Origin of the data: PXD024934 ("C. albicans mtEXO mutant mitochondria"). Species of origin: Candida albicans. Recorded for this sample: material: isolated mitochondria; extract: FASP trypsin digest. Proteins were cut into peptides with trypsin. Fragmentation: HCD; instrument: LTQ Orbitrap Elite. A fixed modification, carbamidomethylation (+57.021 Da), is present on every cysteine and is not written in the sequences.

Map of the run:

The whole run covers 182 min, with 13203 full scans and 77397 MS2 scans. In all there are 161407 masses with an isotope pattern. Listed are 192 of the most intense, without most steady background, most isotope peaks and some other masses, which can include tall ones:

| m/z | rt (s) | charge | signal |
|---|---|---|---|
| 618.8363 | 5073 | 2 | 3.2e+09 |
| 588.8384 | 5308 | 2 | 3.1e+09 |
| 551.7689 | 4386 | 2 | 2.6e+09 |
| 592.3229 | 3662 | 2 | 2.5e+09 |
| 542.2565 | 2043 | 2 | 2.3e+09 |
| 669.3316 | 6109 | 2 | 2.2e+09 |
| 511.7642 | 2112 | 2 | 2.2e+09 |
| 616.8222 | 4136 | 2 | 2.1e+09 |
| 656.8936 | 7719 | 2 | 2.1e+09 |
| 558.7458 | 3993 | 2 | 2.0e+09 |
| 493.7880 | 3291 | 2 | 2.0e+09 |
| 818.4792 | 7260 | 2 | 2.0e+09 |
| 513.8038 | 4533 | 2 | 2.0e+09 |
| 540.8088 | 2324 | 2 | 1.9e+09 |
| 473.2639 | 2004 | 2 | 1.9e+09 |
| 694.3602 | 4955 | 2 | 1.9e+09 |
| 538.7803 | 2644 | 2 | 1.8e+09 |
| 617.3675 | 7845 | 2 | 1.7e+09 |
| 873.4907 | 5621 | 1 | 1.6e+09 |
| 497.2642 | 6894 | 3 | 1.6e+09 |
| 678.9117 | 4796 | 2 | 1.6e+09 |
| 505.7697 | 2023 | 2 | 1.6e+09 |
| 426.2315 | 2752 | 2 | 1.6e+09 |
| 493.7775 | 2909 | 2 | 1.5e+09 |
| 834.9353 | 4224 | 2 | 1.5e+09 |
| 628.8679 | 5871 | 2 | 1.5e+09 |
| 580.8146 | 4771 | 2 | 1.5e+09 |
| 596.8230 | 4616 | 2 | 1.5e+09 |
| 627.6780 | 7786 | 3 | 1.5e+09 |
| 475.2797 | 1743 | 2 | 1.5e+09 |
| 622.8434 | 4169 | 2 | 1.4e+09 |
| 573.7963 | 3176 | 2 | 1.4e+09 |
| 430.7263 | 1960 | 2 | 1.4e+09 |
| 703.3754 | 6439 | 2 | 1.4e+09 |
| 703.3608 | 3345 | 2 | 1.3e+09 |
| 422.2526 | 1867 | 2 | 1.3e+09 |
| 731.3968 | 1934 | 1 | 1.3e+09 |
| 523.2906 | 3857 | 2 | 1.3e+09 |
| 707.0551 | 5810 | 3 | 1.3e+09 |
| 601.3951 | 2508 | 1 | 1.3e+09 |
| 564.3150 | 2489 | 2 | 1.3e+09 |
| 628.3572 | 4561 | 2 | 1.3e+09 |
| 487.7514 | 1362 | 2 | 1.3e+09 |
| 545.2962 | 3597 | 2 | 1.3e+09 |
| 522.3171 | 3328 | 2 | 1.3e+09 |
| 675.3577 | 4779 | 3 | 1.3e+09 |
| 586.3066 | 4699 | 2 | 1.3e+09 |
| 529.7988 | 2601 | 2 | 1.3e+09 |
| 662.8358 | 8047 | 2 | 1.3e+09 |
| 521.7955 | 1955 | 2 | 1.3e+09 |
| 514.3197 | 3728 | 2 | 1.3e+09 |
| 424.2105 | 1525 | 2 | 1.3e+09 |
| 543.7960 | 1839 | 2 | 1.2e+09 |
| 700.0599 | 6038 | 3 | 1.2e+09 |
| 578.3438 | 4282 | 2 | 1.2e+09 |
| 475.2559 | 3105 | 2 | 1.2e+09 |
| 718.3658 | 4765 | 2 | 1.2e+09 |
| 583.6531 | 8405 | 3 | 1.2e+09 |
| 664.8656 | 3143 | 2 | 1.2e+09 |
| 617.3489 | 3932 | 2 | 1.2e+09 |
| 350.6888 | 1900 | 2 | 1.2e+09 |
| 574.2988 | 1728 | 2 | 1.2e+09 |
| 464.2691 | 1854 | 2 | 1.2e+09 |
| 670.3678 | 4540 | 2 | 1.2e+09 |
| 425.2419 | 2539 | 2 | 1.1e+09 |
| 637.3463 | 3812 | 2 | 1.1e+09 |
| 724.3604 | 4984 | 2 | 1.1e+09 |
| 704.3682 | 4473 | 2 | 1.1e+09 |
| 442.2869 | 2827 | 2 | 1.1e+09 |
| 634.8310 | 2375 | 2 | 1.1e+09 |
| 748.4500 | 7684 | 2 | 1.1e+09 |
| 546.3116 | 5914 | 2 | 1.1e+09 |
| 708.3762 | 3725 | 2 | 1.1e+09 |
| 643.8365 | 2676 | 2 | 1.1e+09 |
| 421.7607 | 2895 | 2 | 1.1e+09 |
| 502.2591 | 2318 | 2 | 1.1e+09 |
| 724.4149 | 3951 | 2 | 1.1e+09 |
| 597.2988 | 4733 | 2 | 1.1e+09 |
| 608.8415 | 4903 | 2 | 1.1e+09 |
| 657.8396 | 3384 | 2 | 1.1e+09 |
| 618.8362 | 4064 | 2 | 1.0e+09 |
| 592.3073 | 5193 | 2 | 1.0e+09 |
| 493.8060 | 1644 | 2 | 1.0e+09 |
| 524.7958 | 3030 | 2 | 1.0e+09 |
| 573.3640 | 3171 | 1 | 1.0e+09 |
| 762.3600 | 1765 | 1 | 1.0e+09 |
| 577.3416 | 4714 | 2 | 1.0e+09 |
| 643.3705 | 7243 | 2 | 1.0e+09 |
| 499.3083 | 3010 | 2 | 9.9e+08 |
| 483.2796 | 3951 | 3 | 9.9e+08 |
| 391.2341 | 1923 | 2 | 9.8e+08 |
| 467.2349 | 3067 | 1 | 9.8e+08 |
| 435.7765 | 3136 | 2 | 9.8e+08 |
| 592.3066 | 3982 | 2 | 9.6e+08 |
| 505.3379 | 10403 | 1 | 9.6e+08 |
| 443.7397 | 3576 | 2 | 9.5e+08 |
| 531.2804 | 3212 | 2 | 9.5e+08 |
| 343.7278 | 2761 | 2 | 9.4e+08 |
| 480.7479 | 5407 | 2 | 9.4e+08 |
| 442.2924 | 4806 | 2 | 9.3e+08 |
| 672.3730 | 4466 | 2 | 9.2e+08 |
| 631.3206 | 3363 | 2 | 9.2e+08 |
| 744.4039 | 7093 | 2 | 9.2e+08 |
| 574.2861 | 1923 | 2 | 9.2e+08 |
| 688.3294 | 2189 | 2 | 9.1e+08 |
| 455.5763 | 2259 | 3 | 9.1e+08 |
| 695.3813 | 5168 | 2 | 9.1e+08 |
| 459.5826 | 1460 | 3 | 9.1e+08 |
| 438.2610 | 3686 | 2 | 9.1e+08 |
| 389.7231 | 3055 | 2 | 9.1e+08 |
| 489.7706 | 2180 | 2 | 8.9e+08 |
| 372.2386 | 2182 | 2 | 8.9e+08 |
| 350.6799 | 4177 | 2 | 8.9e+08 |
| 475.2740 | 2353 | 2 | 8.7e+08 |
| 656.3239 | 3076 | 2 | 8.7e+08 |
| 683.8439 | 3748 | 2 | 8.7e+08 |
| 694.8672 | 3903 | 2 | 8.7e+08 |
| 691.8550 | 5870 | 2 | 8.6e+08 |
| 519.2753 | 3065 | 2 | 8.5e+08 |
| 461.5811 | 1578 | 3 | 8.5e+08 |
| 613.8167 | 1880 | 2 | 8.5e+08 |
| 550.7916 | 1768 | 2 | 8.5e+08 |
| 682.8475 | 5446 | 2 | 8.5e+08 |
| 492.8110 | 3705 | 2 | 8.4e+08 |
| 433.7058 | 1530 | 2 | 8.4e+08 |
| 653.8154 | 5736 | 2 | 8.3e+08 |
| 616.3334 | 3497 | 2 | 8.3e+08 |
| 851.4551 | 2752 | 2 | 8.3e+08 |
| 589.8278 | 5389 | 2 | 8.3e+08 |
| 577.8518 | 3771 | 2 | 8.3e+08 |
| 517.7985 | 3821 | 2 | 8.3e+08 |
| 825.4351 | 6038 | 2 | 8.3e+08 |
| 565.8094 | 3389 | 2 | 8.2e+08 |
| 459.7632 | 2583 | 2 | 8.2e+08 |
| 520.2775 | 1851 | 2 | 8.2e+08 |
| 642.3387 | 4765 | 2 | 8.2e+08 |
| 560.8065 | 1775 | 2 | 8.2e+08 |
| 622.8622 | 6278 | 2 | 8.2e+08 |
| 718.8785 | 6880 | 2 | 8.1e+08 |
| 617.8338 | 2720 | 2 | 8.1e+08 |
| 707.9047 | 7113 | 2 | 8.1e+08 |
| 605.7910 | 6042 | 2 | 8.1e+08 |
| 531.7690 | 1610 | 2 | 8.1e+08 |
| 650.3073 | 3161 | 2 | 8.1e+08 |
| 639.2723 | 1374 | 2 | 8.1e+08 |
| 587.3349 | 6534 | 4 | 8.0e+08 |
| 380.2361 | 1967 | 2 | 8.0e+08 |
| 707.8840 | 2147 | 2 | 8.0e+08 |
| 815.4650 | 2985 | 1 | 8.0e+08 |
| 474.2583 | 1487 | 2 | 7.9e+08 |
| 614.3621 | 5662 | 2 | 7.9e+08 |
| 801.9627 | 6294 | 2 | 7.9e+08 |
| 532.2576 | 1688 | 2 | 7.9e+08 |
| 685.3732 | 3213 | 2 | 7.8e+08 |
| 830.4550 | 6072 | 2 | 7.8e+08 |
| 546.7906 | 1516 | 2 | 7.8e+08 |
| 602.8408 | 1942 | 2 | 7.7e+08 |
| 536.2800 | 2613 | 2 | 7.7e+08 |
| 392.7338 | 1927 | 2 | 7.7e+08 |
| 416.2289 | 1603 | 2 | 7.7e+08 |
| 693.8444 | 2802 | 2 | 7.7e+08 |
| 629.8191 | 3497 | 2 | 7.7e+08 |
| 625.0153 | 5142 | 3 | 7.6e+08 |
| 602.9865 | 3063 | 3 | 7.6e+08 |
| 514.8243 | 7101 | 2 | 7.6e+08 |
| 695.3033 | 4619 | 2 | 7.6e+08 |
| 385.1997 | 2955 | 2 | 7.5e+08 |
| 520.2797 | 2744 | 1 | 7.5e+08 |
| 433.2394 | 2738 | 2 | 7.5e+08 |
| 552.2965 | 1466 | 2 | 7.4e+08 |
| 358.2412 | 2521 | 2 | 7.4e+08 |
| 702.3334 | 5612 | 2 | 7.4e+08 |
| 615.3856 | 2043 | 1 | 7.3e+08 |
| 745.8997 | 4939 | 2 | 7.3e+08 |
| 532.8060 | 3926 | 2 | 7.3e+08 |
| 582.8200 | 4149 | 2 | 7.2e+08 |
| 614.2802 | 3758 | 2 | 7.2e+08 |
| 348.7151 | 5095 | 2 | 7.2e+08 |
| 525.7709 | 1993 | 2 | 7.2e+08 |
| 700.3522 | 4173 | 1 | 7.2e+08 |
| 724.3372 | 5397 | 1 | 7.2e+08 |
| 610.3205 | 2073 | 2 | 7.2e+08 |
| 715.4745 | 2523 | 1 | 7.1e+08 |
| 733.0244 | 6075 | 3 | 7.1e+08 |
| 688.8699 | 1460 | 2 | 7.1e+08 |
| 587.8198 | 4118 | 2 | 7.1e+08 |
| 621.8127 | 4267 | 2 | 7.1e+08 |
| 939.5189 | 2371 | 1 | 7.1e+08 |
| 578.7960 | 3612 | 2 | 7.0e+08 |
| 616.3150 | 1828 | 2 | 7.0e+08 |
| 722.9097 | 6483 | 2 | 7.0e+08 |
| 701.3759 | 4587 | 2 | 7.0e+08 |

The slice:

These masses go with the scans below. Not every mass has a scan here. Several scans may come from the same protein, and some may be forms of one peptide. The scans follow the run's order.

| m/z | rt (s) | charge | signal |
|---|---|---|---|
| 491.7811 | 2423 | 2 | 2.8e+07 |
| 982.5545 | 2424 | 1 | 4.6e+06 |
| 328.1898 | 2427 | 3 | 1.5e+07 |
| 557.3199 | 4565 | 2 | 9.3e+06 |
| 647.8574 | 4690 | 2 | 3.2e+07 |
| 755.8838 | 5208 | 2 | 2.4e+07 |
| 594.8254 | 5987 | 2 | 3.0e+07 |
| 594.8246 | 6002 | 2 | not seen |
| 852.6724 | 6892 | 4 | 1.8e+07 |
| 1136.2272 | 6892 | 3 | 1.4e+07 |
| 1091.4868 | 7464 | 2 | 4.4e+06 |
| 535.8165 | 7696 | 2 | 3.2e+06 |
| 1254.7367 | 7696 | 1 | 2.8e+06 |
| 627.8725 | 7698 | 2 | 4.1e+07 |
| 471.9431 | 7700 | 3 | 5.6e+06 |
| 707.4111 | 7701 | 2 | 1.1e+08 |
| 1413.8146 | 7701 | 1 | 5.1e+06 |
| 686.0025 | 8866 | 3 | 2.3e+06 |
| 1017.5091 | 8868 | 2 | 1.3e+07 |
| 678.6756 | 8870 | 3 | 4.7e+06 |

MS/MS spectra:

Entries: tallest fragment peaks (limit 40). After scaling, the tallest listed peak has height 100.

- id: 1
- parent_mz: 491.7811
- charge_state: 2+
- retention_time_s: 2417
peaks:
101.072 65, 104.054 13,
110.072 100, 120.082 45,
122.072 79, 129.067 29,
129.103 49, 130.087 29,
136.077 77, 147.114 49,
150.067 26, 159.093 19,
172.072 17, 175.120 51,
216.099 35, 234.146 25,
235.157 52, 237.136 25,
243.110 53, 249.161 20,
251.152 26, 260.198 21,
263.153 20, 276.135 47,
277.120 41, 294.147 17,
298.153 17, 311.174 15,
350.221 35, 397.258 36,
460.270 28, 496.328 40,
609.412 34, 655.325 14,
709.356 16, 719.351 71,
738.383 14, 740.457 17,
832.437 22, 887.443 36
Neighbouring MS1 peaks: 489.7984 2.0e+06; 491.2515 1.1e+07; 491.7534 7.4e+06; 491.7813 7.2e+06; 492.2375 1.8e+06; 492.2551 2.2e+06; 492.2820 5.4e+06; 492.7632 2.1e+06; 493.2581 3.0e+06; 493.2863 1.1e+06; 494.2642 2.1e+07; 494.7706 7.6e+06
Annotation: 147.114 [y1 +K], 260.198 [y2 +L], 397.258 [y3 +H], 496.328 [y4 +V], 609.412 [y5 +I], 740.457 [y6 +M], 129.067 [b2 +AG], 243.110 [b3 +N], 129.103 [y1-H2O], 130.087 [y1-NH3], 101.072 [a2], 350.221 [int IVH], 104.054 [imm(M)], 110.072 [imm(H)]
Candidate sequences:
  AGNMIVHLK 99%
From: 60S ribosomal protein L6 (RPL6B, A0A8H6C0P1)

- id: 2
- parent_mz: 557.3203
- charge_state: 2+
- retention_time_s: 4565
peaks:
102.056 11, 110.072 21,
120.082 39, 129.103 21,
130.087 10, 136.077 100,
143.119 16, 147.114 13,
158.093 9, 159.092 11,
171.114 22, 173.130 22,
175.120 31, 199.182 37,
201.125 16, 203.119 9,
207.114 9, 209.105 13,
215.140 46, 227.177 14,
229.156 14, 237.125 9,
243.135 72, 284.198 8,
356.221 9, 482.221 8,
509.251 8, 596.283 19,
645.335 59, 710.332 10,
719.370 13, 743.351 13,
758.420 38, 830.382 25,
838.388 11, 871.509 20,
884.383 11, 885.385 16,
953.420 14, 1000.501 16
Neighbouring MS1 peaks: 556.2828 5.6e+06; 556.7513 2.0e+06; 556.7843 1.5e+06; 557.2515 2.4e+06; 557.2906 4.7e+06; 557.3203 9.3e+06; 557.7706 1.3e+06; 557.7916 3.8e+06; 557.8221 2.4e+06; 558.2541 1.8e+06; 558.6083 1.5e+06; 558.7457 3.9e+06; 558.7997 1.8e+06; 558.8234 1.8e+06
Annotation: 175.120 [y1 +R], 645.335 [y6], 758.420 [y7 +I], 871.509 [y8 +I], 243.135 [b2 +LE], 356.221 [b3 +I], 158.093 [y1-NH3], 215.140 [a2], 102.056 [imm(E)]
Candidate sequences:
  LEIIGGENLR 90%
From: 60S ribosomal protein L6 (RPL6B, A0A8H6C0P1)
Likely co-fragmented peptide: IGLSFSGGGYR (2+, m/z 557.29): 171.114 [b2], 284.198 [b3], 509.251 [y5], 596.283 [y6], 743.351 [y7], 830.382 [y8]

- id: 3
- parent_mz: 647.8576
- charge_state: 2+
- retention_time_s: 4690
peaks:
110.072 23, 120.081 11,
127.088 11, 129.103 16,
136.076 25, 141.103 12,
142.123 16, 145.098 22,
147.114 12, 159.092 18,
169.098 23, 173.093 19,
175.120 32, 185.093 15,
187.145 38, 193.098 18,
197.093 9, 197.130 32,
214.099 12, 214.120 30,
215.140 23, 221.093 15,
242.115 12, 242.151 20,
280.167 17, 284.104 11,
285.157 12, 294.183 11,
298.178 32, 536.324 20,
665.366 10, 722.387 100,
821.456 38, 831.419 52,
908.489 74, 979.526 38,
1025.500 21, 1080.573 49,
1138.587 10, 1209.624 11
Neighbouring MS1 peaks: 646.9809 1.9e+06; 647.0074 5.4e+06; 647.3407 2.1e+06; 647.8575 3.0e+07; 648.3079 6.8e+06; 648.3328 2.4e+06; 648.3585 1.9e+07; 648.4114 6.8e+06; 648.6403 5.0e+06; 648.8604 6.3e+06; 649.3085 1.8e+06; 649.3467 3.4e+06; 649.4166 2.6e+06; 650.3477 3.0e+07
Annotation: 175.120 [y1 +R], 536.324 [y4 +TFI], 665.366 [y5 +E], 722.387 [y6 +G], 821.456 [y7 +V], 908.489 [y8 +S], 979.526 [y9 +A], 1080.573 [y10 +T], 215.140 [b2 +LT], 197.130 [b2-H2O], 298.178 [b3-H2O], 187.145 [a2], 145.098 [int TA-CO], 173.093 [int TA], 120.081 [imm(F)]
Candidate sequences:
  LTTASVGETFIR 99%
From: 60S ribosomal protein L6 (RPL6B, A0A8H6C0P1)

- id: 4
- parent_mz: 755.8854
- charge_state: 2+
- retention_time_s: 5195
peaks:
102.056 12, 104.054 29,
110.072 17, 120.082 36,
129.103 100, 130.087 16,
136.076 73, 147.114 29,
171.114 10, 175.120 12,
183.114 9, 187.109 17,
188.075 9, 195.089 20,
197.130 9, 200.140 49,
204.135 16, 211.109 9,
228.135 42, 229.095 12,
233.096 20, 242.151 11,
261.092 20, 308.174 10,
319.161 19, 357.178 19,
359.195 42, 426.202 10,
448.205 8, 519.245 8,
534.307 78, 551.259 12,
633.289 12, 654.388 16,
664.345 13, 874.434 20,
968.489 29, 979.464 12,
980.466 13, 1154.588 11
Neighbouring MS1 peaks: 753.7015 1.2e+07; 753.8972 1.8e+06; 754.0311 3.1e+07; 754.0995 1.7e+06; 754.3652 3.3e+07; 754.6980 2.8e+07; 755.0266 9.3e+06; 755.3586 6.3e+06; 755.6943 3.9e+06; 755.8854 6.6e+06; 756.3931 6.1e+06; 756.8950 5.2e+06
Annotation: 175.120 [y1 +R], 534.307 [y4 +PYV], 968.489 [y8], 1154.588 [y10 +SV], 228.135 [b2 +NL], 357.178 [b3 +E], 211.109 [b2-NH3], 426.202 [b4-H2O], 200.140 [a2], 102.056 [imm(E)], 136.076 [imm(Y)]
Candidate sequences:
  NLESVGYVDPYVR 90%
From: 60S ribosomal protein L6 (RPL6B, A0A8H6C0P1)

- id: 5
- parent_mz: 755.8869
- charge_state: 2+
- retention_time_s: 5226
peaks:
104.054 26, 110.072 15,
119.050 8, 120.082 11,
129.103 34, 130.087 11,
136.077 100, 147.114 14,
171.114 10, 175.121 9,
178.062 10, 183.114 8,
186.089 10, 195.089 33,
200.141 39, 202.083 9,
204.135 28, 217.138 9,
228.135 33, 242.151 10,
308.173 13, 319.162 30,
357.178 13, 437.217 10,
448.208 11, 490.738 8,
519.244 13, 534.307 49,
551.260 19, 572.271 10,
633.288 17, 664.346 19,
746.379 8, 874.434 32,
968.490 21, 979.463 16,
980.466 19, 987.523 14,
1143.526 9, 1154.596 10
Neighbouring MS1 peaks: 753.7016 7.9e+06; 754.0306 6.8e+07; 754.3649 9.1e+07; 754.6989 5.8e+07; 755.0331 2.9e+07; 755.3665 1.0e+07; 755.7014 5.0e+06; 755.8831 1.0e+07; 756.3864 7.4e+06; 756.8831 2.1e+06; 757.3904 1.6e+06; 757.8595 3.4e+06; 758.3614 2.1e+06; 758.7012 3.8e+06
Same precursor as scan 4. The peaks in common include that scan's b2, b3, y1, y4, y8 and y10.
Annotation: 175.121 [y1 +R], 534.307 [y4 +PYV], 968.490 [y8], 1154.596 [y10 +SV], 228.135 [b2 +NL], 357.178 [b3 +E], 200.141 [a2], 136.077 [imm(Y)]
Candidate sequences:
  NLESVGYVDPYVR 90%
From: 60S ribosomal protein L6 (RPL6B, A0A8H6C0P1)

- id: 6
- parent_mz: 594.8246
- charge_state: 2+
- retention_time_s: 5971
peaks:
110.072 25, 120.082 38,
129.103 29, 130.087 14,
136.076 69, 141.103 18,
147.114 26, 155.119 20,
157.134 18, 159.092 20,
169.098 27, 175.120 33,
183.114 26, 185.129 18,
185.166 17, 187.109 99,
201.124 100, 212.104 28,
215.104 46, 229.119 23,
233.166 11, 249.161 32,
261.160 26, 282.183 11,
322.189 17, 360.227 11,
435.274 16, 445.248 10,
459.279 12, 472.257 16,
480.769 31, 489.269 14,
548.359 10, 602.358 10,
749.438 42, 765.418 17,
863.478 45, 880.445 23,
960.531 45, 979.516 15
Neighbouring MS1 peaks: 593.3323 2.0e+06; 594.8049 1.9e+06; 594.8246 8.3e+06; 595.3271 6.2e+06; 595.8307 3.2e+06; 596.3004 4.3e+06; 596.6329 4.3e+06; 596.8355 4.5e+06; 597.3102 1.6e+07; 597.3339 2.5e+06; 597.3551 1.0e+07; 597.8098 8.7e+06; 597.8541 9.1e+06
Annotation: 175.120 [y1 +R], 322.189 [y2 +F], 435.274 [y3 +I], 548.359 [y4 +L], 749.438 [y6 +SN], 863.478 [y7 +N], 960.531 [y8 +P], 480.769 [y8 2+], 229.119 [b2 +DL], 472.257 [y8-NH3 2+], 201.124 [a2], 120.082 [imm(F)]
Candidate sequences:
  DLPNSNLIFR 99%
From: 60S ribosomal protein L6 (RPL6B, A0A8H6C0P1)

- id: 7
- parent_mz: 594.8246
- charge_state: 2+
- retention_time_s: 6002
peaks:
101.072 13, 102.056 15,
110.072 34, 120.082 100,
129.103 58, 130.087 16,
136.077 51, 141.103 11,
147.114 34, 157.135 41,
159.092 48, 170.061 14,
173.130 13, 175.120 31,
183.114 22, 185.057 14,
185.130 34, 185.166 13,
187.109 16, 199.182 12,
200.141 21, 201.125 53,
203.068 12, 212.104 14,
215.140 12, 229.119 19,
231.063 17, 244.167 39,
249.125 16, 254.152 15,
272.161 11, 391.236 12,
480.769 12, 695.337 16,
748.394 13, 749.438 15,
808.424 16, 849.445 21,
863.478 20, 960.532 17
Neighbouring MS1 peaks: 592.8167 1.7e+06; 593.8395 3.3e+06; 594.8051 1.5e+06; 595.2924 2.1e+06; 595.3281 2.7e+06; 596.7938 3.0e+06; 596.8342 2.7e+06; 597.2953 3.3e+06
The same precursor as scan 6. Shared peaks include that scan's b2, y1, y6, y7, y8 and y8 2+.
Annotation: 175.120 [y1 +R], 749.438 [y6], 863.478 [y7 +N], 960.532 [y8 +P], 480.769 [y8 2+], 229.119 [b2 +DL], 849.445 [b8-H2O], 201.125 [a2], 120.082 [imm(F)]
Candidate sequences:
  DLPNSNLIFR 90%
From: 60S ribosomal protein L6 (RPL6B, A0A8H6C0P1)

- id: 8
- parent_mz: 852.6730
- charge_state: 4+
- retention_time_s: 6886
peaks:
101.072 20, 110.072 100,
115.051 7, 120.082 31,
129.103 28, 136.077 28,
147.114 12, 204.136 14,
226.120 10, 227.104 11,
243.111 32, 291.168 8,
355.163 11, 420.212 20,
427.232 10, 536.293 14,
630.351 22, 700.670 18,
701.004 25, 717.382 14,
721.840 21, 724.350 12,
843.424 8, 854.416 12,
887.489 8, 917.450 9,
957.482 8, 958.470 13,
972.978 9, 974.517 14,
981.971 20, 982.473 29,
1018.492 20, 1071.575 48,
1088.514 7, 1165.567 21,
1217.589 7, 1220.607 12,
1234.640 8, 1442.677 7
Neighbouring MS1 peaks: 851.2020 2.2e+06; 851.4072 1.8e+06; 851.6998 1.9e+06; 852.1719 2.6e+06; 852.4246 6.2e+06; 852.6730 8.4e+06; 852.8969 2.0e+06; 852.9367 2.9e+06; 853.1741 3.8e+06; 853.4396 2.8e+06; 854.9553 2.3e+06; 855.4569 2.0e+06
Annotation: 147.114 [y1 +K], 204.136 [y2 +G], 420.212 [y4 +SE], 630.351 [y6 +PI], 717.382 [y7 +S], 887.489 [y9 +GI], 974.517 [y10 +S], 1071.575 [y11 +P], 536.293 [y11 2+], 1234.640 [y12 +Y], 115.051 [b2 +GG], 243.111 [b3 +Q], 958.470 [b9], 1220.607 [b11 +YV], 917.450 [b16 2+], 981.971 [b17 2+ +E], 700.670 [b18 3+ +H], 724.350 [b19 3+ +A], 129.103 [y1-H2O], 101.072 [imm(Q)], 110.072 [imm(H)], 120.082 [imm(F)], 136.077 [imm(Y)], 701.004 [b18 3+ M+1], 982.473 [b17 2+ M+1]
Candidate sequences:
  GGQFEKPDVYVHTLFDEHAYPSGISPISEGK with an M+3 precursor 99%
From: 60S ribosomal protein L6 (RPL6B, A0A8H6C0P1)

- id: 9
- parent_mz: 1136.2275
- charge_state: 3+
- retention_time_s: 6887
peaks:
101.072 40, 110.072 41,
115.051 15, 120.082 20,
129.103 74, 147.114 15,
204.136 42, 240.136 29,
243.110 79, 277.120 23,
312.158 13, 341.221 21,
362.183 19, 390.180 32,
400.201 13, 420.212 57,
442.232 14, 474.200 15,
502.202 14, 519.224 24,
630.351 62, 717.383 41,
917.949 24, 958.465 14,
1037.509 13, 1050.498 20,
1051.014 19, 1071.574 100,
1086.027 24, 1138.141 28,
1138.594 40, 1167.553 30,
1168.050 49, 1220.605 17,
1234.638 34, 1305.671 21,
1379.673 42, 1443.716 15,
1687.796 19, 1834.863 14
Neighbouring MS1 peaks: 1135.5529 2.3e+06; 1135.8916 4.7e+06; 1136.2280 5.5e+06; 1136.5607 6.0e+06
Annotation: 147.114 [y1 +K], 204.136 [y2 +G], 420.212 [y4 +SE], 630.351 [y6 +PI], 717.383 [y7 +S], 1071.574 [y11], 1234.638 [y12 +Y], 1305.671 [y13 +A], 1379.673 [y25 2+], 1443.716 [y26 2+ +K], 115.051 [b2 +GG], 243.110 [b3 +Q], 390.180 [b4 +F], 519.224 [b5 +E], 958.465 [b9], 1220.605 [b11 +YV], 1050.498 [b18 2+], 1086.027 [b19 2+ +A], 1167.553 [b20 2+ +Y], 129.103 [y1-H2O], 362.183 [a4], 277.120 [int FE], 312.158 [int PDV], 400.201 [int YVH], 442.232 [int PSGIS], 101.072 [imm(Q)], 110.072 [imm(H)], 120.082 [imm(F)], 1168.050 [b20 2+ M+1]
Candidate sequences:
  GGQFEKPDVYVHTLFDEHAYPSGISPISEGK with an M+2 precursor 99%
From: 60S ribosomal protein L6 (RPL6B, A0A8H6C0P1)

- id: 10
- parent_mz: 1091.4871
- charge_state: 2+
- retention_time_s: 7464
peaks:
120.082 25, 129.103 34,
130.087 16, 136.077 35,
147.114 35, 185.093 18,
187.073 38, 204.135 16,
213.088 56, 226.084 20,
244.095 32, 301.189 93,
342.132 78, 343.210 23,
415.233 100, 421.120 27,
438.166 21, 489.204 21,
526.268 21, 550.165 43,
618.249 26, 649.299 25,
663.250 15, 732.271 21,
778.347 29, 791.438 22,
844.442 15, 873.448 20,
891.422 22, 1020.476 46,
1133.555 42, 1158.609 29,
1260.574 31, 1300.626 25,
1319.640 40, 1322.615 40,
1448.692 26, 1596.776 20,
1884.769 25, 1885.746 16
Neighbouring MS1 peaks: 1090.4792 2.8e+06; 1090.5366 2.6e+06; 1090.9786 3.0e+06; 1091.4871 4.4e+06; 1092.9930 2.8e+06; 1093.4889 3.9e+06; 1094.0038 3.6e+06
Annotation: 147.114 [y1 +K], 649.299 [y5], 778.347 [y6 +E], 891.422 [y7 +I], 1020.476 [y8 +E], 1133.555 [y9 +I], 1319.640 [y10 +W], 1448.692 [y11 +E], 244.095 [b2 +EN], 129.103 [y1-H2O], 130.087 [y1-NH3], 226.084 [b2-H2O], 438.166 [b4-H2O], 342.132 [int PDE], 489.204 [int PDEF], 618.249 [int PDEFE], 120.082 [imm(F)]
Candidate sequences:
  ENPDEFEWIEIENEQMK with an M+2 precursor 99%
From: 60S ribosomal protein L6 (RPL6B, A0A8H6C0P1)

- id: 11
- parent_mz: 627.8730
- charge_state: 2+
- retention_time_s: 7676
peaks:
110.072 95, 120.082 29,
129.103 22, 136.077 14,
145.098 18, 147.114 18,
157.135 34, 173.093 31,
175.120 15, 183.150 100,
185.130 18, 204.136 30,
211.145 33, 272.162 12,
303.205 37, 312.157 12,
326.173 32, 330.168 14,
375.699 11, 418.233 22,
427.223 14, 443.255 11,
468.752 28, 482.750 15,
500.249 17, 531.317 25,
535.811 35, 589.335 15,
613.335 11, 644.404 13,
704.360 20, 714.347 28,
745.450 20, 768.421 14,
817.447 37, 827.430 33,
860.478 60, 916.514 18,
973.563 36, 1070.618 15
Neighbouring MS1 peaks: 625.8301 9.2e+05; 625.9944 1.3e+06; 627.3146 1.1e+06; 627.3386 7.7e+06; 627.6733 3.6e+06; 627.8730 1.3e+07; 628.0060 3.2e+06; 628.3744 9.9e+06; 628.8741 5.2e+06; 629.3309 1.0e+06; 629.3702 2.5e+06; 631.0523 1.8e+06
Annotation: 147.114 [y1 +K], 204.136 [y2 +G], 303.205 [y3 +V], 418.233 [y4 +D], 531.317 [y5 +L], 644.404 [y6 +I], 745.450 [y7 +T], 860.478 [y8 +D], 973.563 [y9 +L], 1070.618 [y10 +P], 535.811 [y10 2+], 185.130 [b2 +LA], 129.103 [y1-H2O], 157.135 [a2], 312.157 [int LDT-H2O], 326.173 [int PLD], 330.168 [int LDT], 427.223 [int PLDT], 443.255 [int LDTI]
Candidate sequences:
  LAPLDTILDVGK 99%
From: 60S ribosomal protein L6 (RPL6B, A0A8H6C0P1)
Likely co-fragmented peptide: VDLRDDLHVLDELTAR (3+, m/z 627.34): 175.120 [y1], 589.335 [y5], 704.360 [y6], 714.347 [b6], 817.447 [y7], 827.430 [b7], 916.514 [y8]

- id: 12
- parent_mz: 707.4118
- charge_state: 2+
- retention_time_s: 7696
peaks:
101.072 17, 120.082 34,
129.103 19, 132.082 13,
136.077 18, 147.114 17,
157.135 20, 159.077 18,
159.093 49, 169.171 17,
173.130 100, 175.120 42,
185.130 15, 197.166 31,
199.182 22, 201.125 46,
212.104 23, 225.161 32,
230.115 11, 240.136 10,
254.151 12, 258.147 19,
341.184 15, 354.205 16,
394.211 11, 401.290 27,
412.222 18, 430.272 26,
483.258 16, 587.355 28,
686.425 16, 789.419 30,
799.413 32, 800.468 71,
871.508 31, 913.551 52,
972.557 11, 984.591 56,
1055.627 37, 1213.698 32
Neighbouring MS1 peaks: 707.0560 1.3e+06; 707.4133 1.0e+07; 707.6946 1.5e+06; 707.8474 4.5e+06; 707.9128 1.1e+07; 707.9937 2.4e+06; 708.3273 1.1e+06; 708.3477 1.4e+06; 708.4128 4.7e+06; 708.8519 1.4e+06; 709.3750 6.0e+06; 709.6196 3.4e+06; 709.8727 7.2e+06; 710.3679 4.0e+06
Annotation: 175.120 [y1 +R], 401.290 [y3 +IL], 587.355 [y5 +AD], 686.425 [y6 +V], 800.468 [y7 +N], 913.551 [y8 +I], 984.591 [y9 +A], 1055.627 [y10 +A], 1213.698 [y12 +GT], 201.125 [b2 +SL], 258.147 [b3 +G], 240.136 [b3-H2O], 341.184 [b4-H2O], 412.222 [b5-H2O], 483.258 [b6-H2O], 173.130 [a2], 157.135 [int AI-CO], 159.077 [int GT], 185.130 [int AI], 212.104 [int GTA-H2O], 230.115 [int GTA]
Candidate sequences:
  SLGTAAINVADILR 99%
From: 60S ribosomal protein L6 (RPL6B, A0A8H6C0P1)

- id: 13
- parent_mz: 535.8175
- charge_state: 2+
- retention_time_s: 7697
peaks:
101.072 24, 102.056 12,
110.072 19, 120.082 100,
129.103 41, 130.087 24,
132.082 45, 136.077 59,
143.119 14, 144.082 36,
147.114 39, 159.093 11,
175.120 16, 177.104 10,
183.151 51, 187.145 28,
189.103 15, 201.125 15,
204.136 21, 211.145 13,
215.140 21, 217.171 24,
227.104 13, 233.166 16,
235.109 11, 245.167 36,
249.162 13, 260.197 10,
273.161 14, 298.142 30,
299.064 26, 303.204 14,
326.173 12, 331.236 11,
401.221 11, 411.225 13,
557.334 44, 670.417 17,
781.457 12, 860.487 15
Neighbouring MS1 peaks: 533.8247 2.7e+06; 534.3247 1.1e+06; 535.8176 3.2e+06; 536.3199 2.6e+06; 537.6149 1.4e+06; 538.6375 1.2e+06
Compared with scan 11, the neutral mass is about 184.11 Da lighter. The two peak together, so the shorter may have broken off the longer in the ion source. Shared peaks include scan 11's y1, y2 and y3.
Annotation: 147.114 [y1 +K], 204.136 [y2 +G], 303.204 [y3 +V], 211.145 [b2 +PL], 326.173 [b3 +D], 129.103 [y1-H2O], 130.087 [y1-NH3], 183.151 [a2]
Candidate sequences:
  PLDTILDVGK 90%
From: 60S ribosomal protein L6 (RPL6B, A0A8H6C0P1)

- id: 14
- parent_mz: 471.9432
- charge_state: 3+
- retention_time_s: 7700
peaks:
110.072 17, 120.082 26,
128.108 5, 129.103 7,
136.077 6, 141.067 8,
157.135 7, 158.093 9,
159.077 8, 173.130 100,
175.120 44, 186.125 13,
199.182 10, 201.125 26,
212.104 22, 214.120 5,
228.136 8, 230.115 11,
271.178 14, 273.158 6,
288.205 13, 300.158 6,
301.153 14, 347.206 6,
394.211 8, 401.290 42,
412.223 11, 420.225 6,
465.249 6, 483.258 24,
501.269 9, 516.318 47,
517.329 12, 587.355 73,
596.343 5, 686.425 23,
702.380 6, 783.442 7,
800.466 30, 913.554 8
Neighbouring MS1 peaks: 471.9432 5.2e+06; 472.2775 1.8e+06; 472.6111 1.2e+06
Same neutral mass as scan 12, in a different charge state and at about the same time. Shared peaks include scan 12's b2, y1, y3, y5, y6, y7 and y8.
Annotation: 175.120 [y1 +R], 288.205 [y2 +L], 401.290 [y3 +I], 516.318 [y4 +D], 587.355 [y5 +A], 686.425 [y6 +V], 800.466 [y7 +N], 913.554 [y8 +I], 201.125 [b2 +SL], 501.269 [b6], 158.093 [y1-NH3], 271.178 [y2-NH3], 783.442 [y7-NH3], 412.223 [b5-H2O], 483.258 [b6-H2O], 596.343 [b7-H2O], 173.130 [a2], 141.067 [int GT-H2O], 159.077 [int GT], 186.125 [int NV-CO], 212.104 [int GTA-H2O], 214.120 [int NV], 228.136 [int IN], 230.115 [int GTA], 300.158 [int ADI], 301.153 [int GTAA]
Candidate sequences:
  SLGTAAINVADILR 99%
From: 60S ribosomal protein L6 (RPL6B, A0A8H6C0P1)

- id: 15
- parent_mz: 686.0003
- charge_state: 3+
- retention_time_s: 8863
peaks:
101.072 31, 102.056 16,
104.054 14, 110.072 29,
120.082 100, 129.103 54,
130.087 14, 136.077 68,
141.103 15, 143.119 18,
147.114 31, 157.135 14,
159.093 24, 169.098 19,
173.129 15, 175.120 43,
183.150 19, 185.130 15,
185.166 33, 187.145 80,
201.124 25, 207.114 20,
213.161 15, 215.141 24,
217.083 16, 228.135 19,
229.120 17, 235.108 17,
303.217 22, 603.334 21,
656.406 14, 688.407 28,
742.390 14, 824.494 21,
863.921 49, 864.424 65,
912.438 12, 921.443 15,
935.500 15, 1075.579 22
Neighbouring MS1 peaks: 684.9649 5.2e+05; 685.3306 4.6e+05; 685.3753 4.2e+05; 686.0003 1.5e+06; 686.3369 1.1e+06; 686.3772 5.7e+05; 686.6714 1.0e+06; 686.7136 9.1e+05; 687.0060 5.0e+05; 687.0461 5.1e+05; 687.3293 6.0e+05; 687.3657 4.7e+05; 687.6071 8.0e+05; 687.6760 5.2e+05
Annotation: 175.120 [y1 +R], 603.334 [y5], 863.921 [y14 2+], 921.443 [y15 2+ +D], 215.141 [b2 +TL], 912.438 [y15-H2O 2+], 187.145 [a2], 102.056 [imm(E)], 104.054 [imm(M)], 120.082 [imm(F)], 159.093 [imm(W)], 864.424 [y14 2+ M+1]
Candidate sequences:
  TLDPIWNESVEFPMISR and a sodium ion in place of a proton (+21.982 Da), position not fixed by the fragments 35%
From: 60S ribosomal protein L6 (RPL6B, A0A8H6C0P1), if the peptide is right

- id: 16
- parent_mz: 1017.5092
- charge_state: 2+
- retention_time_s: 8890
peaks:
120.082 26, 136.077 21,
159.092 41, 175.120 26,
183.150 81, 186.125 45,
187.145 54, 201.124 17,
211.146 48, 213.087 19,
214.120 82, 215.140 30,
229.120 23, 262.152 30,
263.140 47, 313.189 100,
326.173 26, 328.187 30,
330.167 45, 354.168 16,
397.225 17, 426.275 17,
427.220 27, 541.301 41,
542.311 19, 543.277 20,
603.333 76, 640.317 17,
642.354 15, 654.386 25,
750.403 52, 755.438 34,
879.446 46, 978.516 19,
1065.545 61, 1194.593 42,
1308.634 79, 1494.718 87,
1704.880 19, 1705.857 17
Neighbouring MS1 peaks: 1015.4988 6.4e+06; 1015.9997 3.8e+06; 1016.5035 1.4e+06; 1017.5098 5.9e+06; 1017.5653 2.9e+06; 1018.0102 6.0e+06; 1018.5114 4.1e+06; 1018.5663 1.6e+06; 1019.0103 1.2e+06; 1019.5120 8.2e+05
Annotation: 175.120 [y1 +R], 262.152 [y2 +S], 603.333 [y5 +PMI], 750.403 [y6 +F], 879.446 [y7 +E], 978.516 [y8 +V], 1065.545 [y9 +S], 1194.593 [y10 +E], 1308.634 [y11 +N], 1494.718 [y12 +W], 215.140 [b2 +TL], 330.167 [b3 +D], 427.220 [b4 +P], 187.145 [a2], 183.150 [int PI-CO], 201.124 [int IS], 211.146 [int PI], 213.087 [int DP], 229.120 [int LD], 326.173 [int LDP], 397.225 [int PIW], 640.317 [int PIWNE], 120.082 [imm(F)], 159.092 [imm(W)]
Candidate sequences:
  TLDPIWNESVEFPMISR 99%
From: 60S ribosomal protein L6 (RPL6B, A0A8H6C0P1)

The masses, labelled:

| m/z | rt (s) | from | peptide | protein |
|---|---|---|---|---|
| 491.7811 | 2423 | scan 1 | AGNMIVHLK | RPL6B |
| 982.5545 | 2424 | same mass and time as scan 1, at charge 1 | AGNMIVHLK | RPL6B |
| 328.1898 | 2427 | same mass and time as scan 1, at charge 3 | AGNMIVHLK | RPL6B |
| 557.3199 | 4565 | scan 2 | LEIIGGENLR | RPL6B |
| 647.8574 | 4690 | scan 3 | LTTASVGETFIR | RPL6B |
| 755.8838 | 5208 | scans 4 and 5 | NLESVGYVDPYVR | RPL6B |
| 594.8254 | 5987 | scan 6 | DLPNSNLIFR | RPL6B |
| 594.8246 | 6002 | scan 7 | DLPNSNLIFR | RPL6B |
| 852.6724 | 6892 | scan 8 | GGQFEKPDVYVHTLFDEHAYPSGISPISEGK with an M+3 precursor | RPL6B |
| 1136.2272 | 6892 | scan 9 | GGQFEKPDVYVHTLFDEHAYPSGISPISEGK with an M+2 precursor | RPL6B |
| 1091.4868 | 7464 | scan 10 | ENPDEFEWIEIENEQMK with an M+2 precursor | RPL6B |
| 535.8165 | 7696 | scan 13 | PLDTILDVGK | RPL6B |
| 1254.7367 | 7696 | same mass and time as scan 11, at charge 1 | LAPLDTILDVGK | RPL6B |
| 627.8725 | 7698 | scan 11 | LAPLDTILDVGK | RPL6B |
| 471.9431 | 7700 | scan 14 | SLGTAAINVADILR | RPL6B |
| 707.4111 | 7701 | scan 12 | SLGTAAINVADILR | RPL6B |
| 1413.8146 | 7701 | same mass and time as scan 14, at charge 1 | SLGTAAINVADILR | RPL6B |
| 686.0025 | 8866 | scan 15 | TLDPIWNESVEFPMISR with a sodium ion in place of a proton (+21.982 Da); the site is not settled (only a guess) | RPL6B, if the peptide is right |
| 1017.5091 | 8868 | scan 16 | TLDPIWNESVEFPMISR | RPL6B |
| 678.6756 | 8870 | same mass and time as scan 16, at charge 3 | TLDPIWNESVEFPMISR | RPL6B |

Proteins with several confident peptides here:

- Scans 1, 2, 3, 4, 5, 6, 7, 8, 9, 10, 11, 12, 13, 14 and 16: 11 peptides of 60S ribosomal protein L6 (RPL6B, A0A8H6C0P1). These scans cover residues 698-710, 762-775, 854-870, 887-926, 928-949, 1005-1016, 1019-1028 and 1058-1074 of its 1569 residues. Scan 15 may belong here too.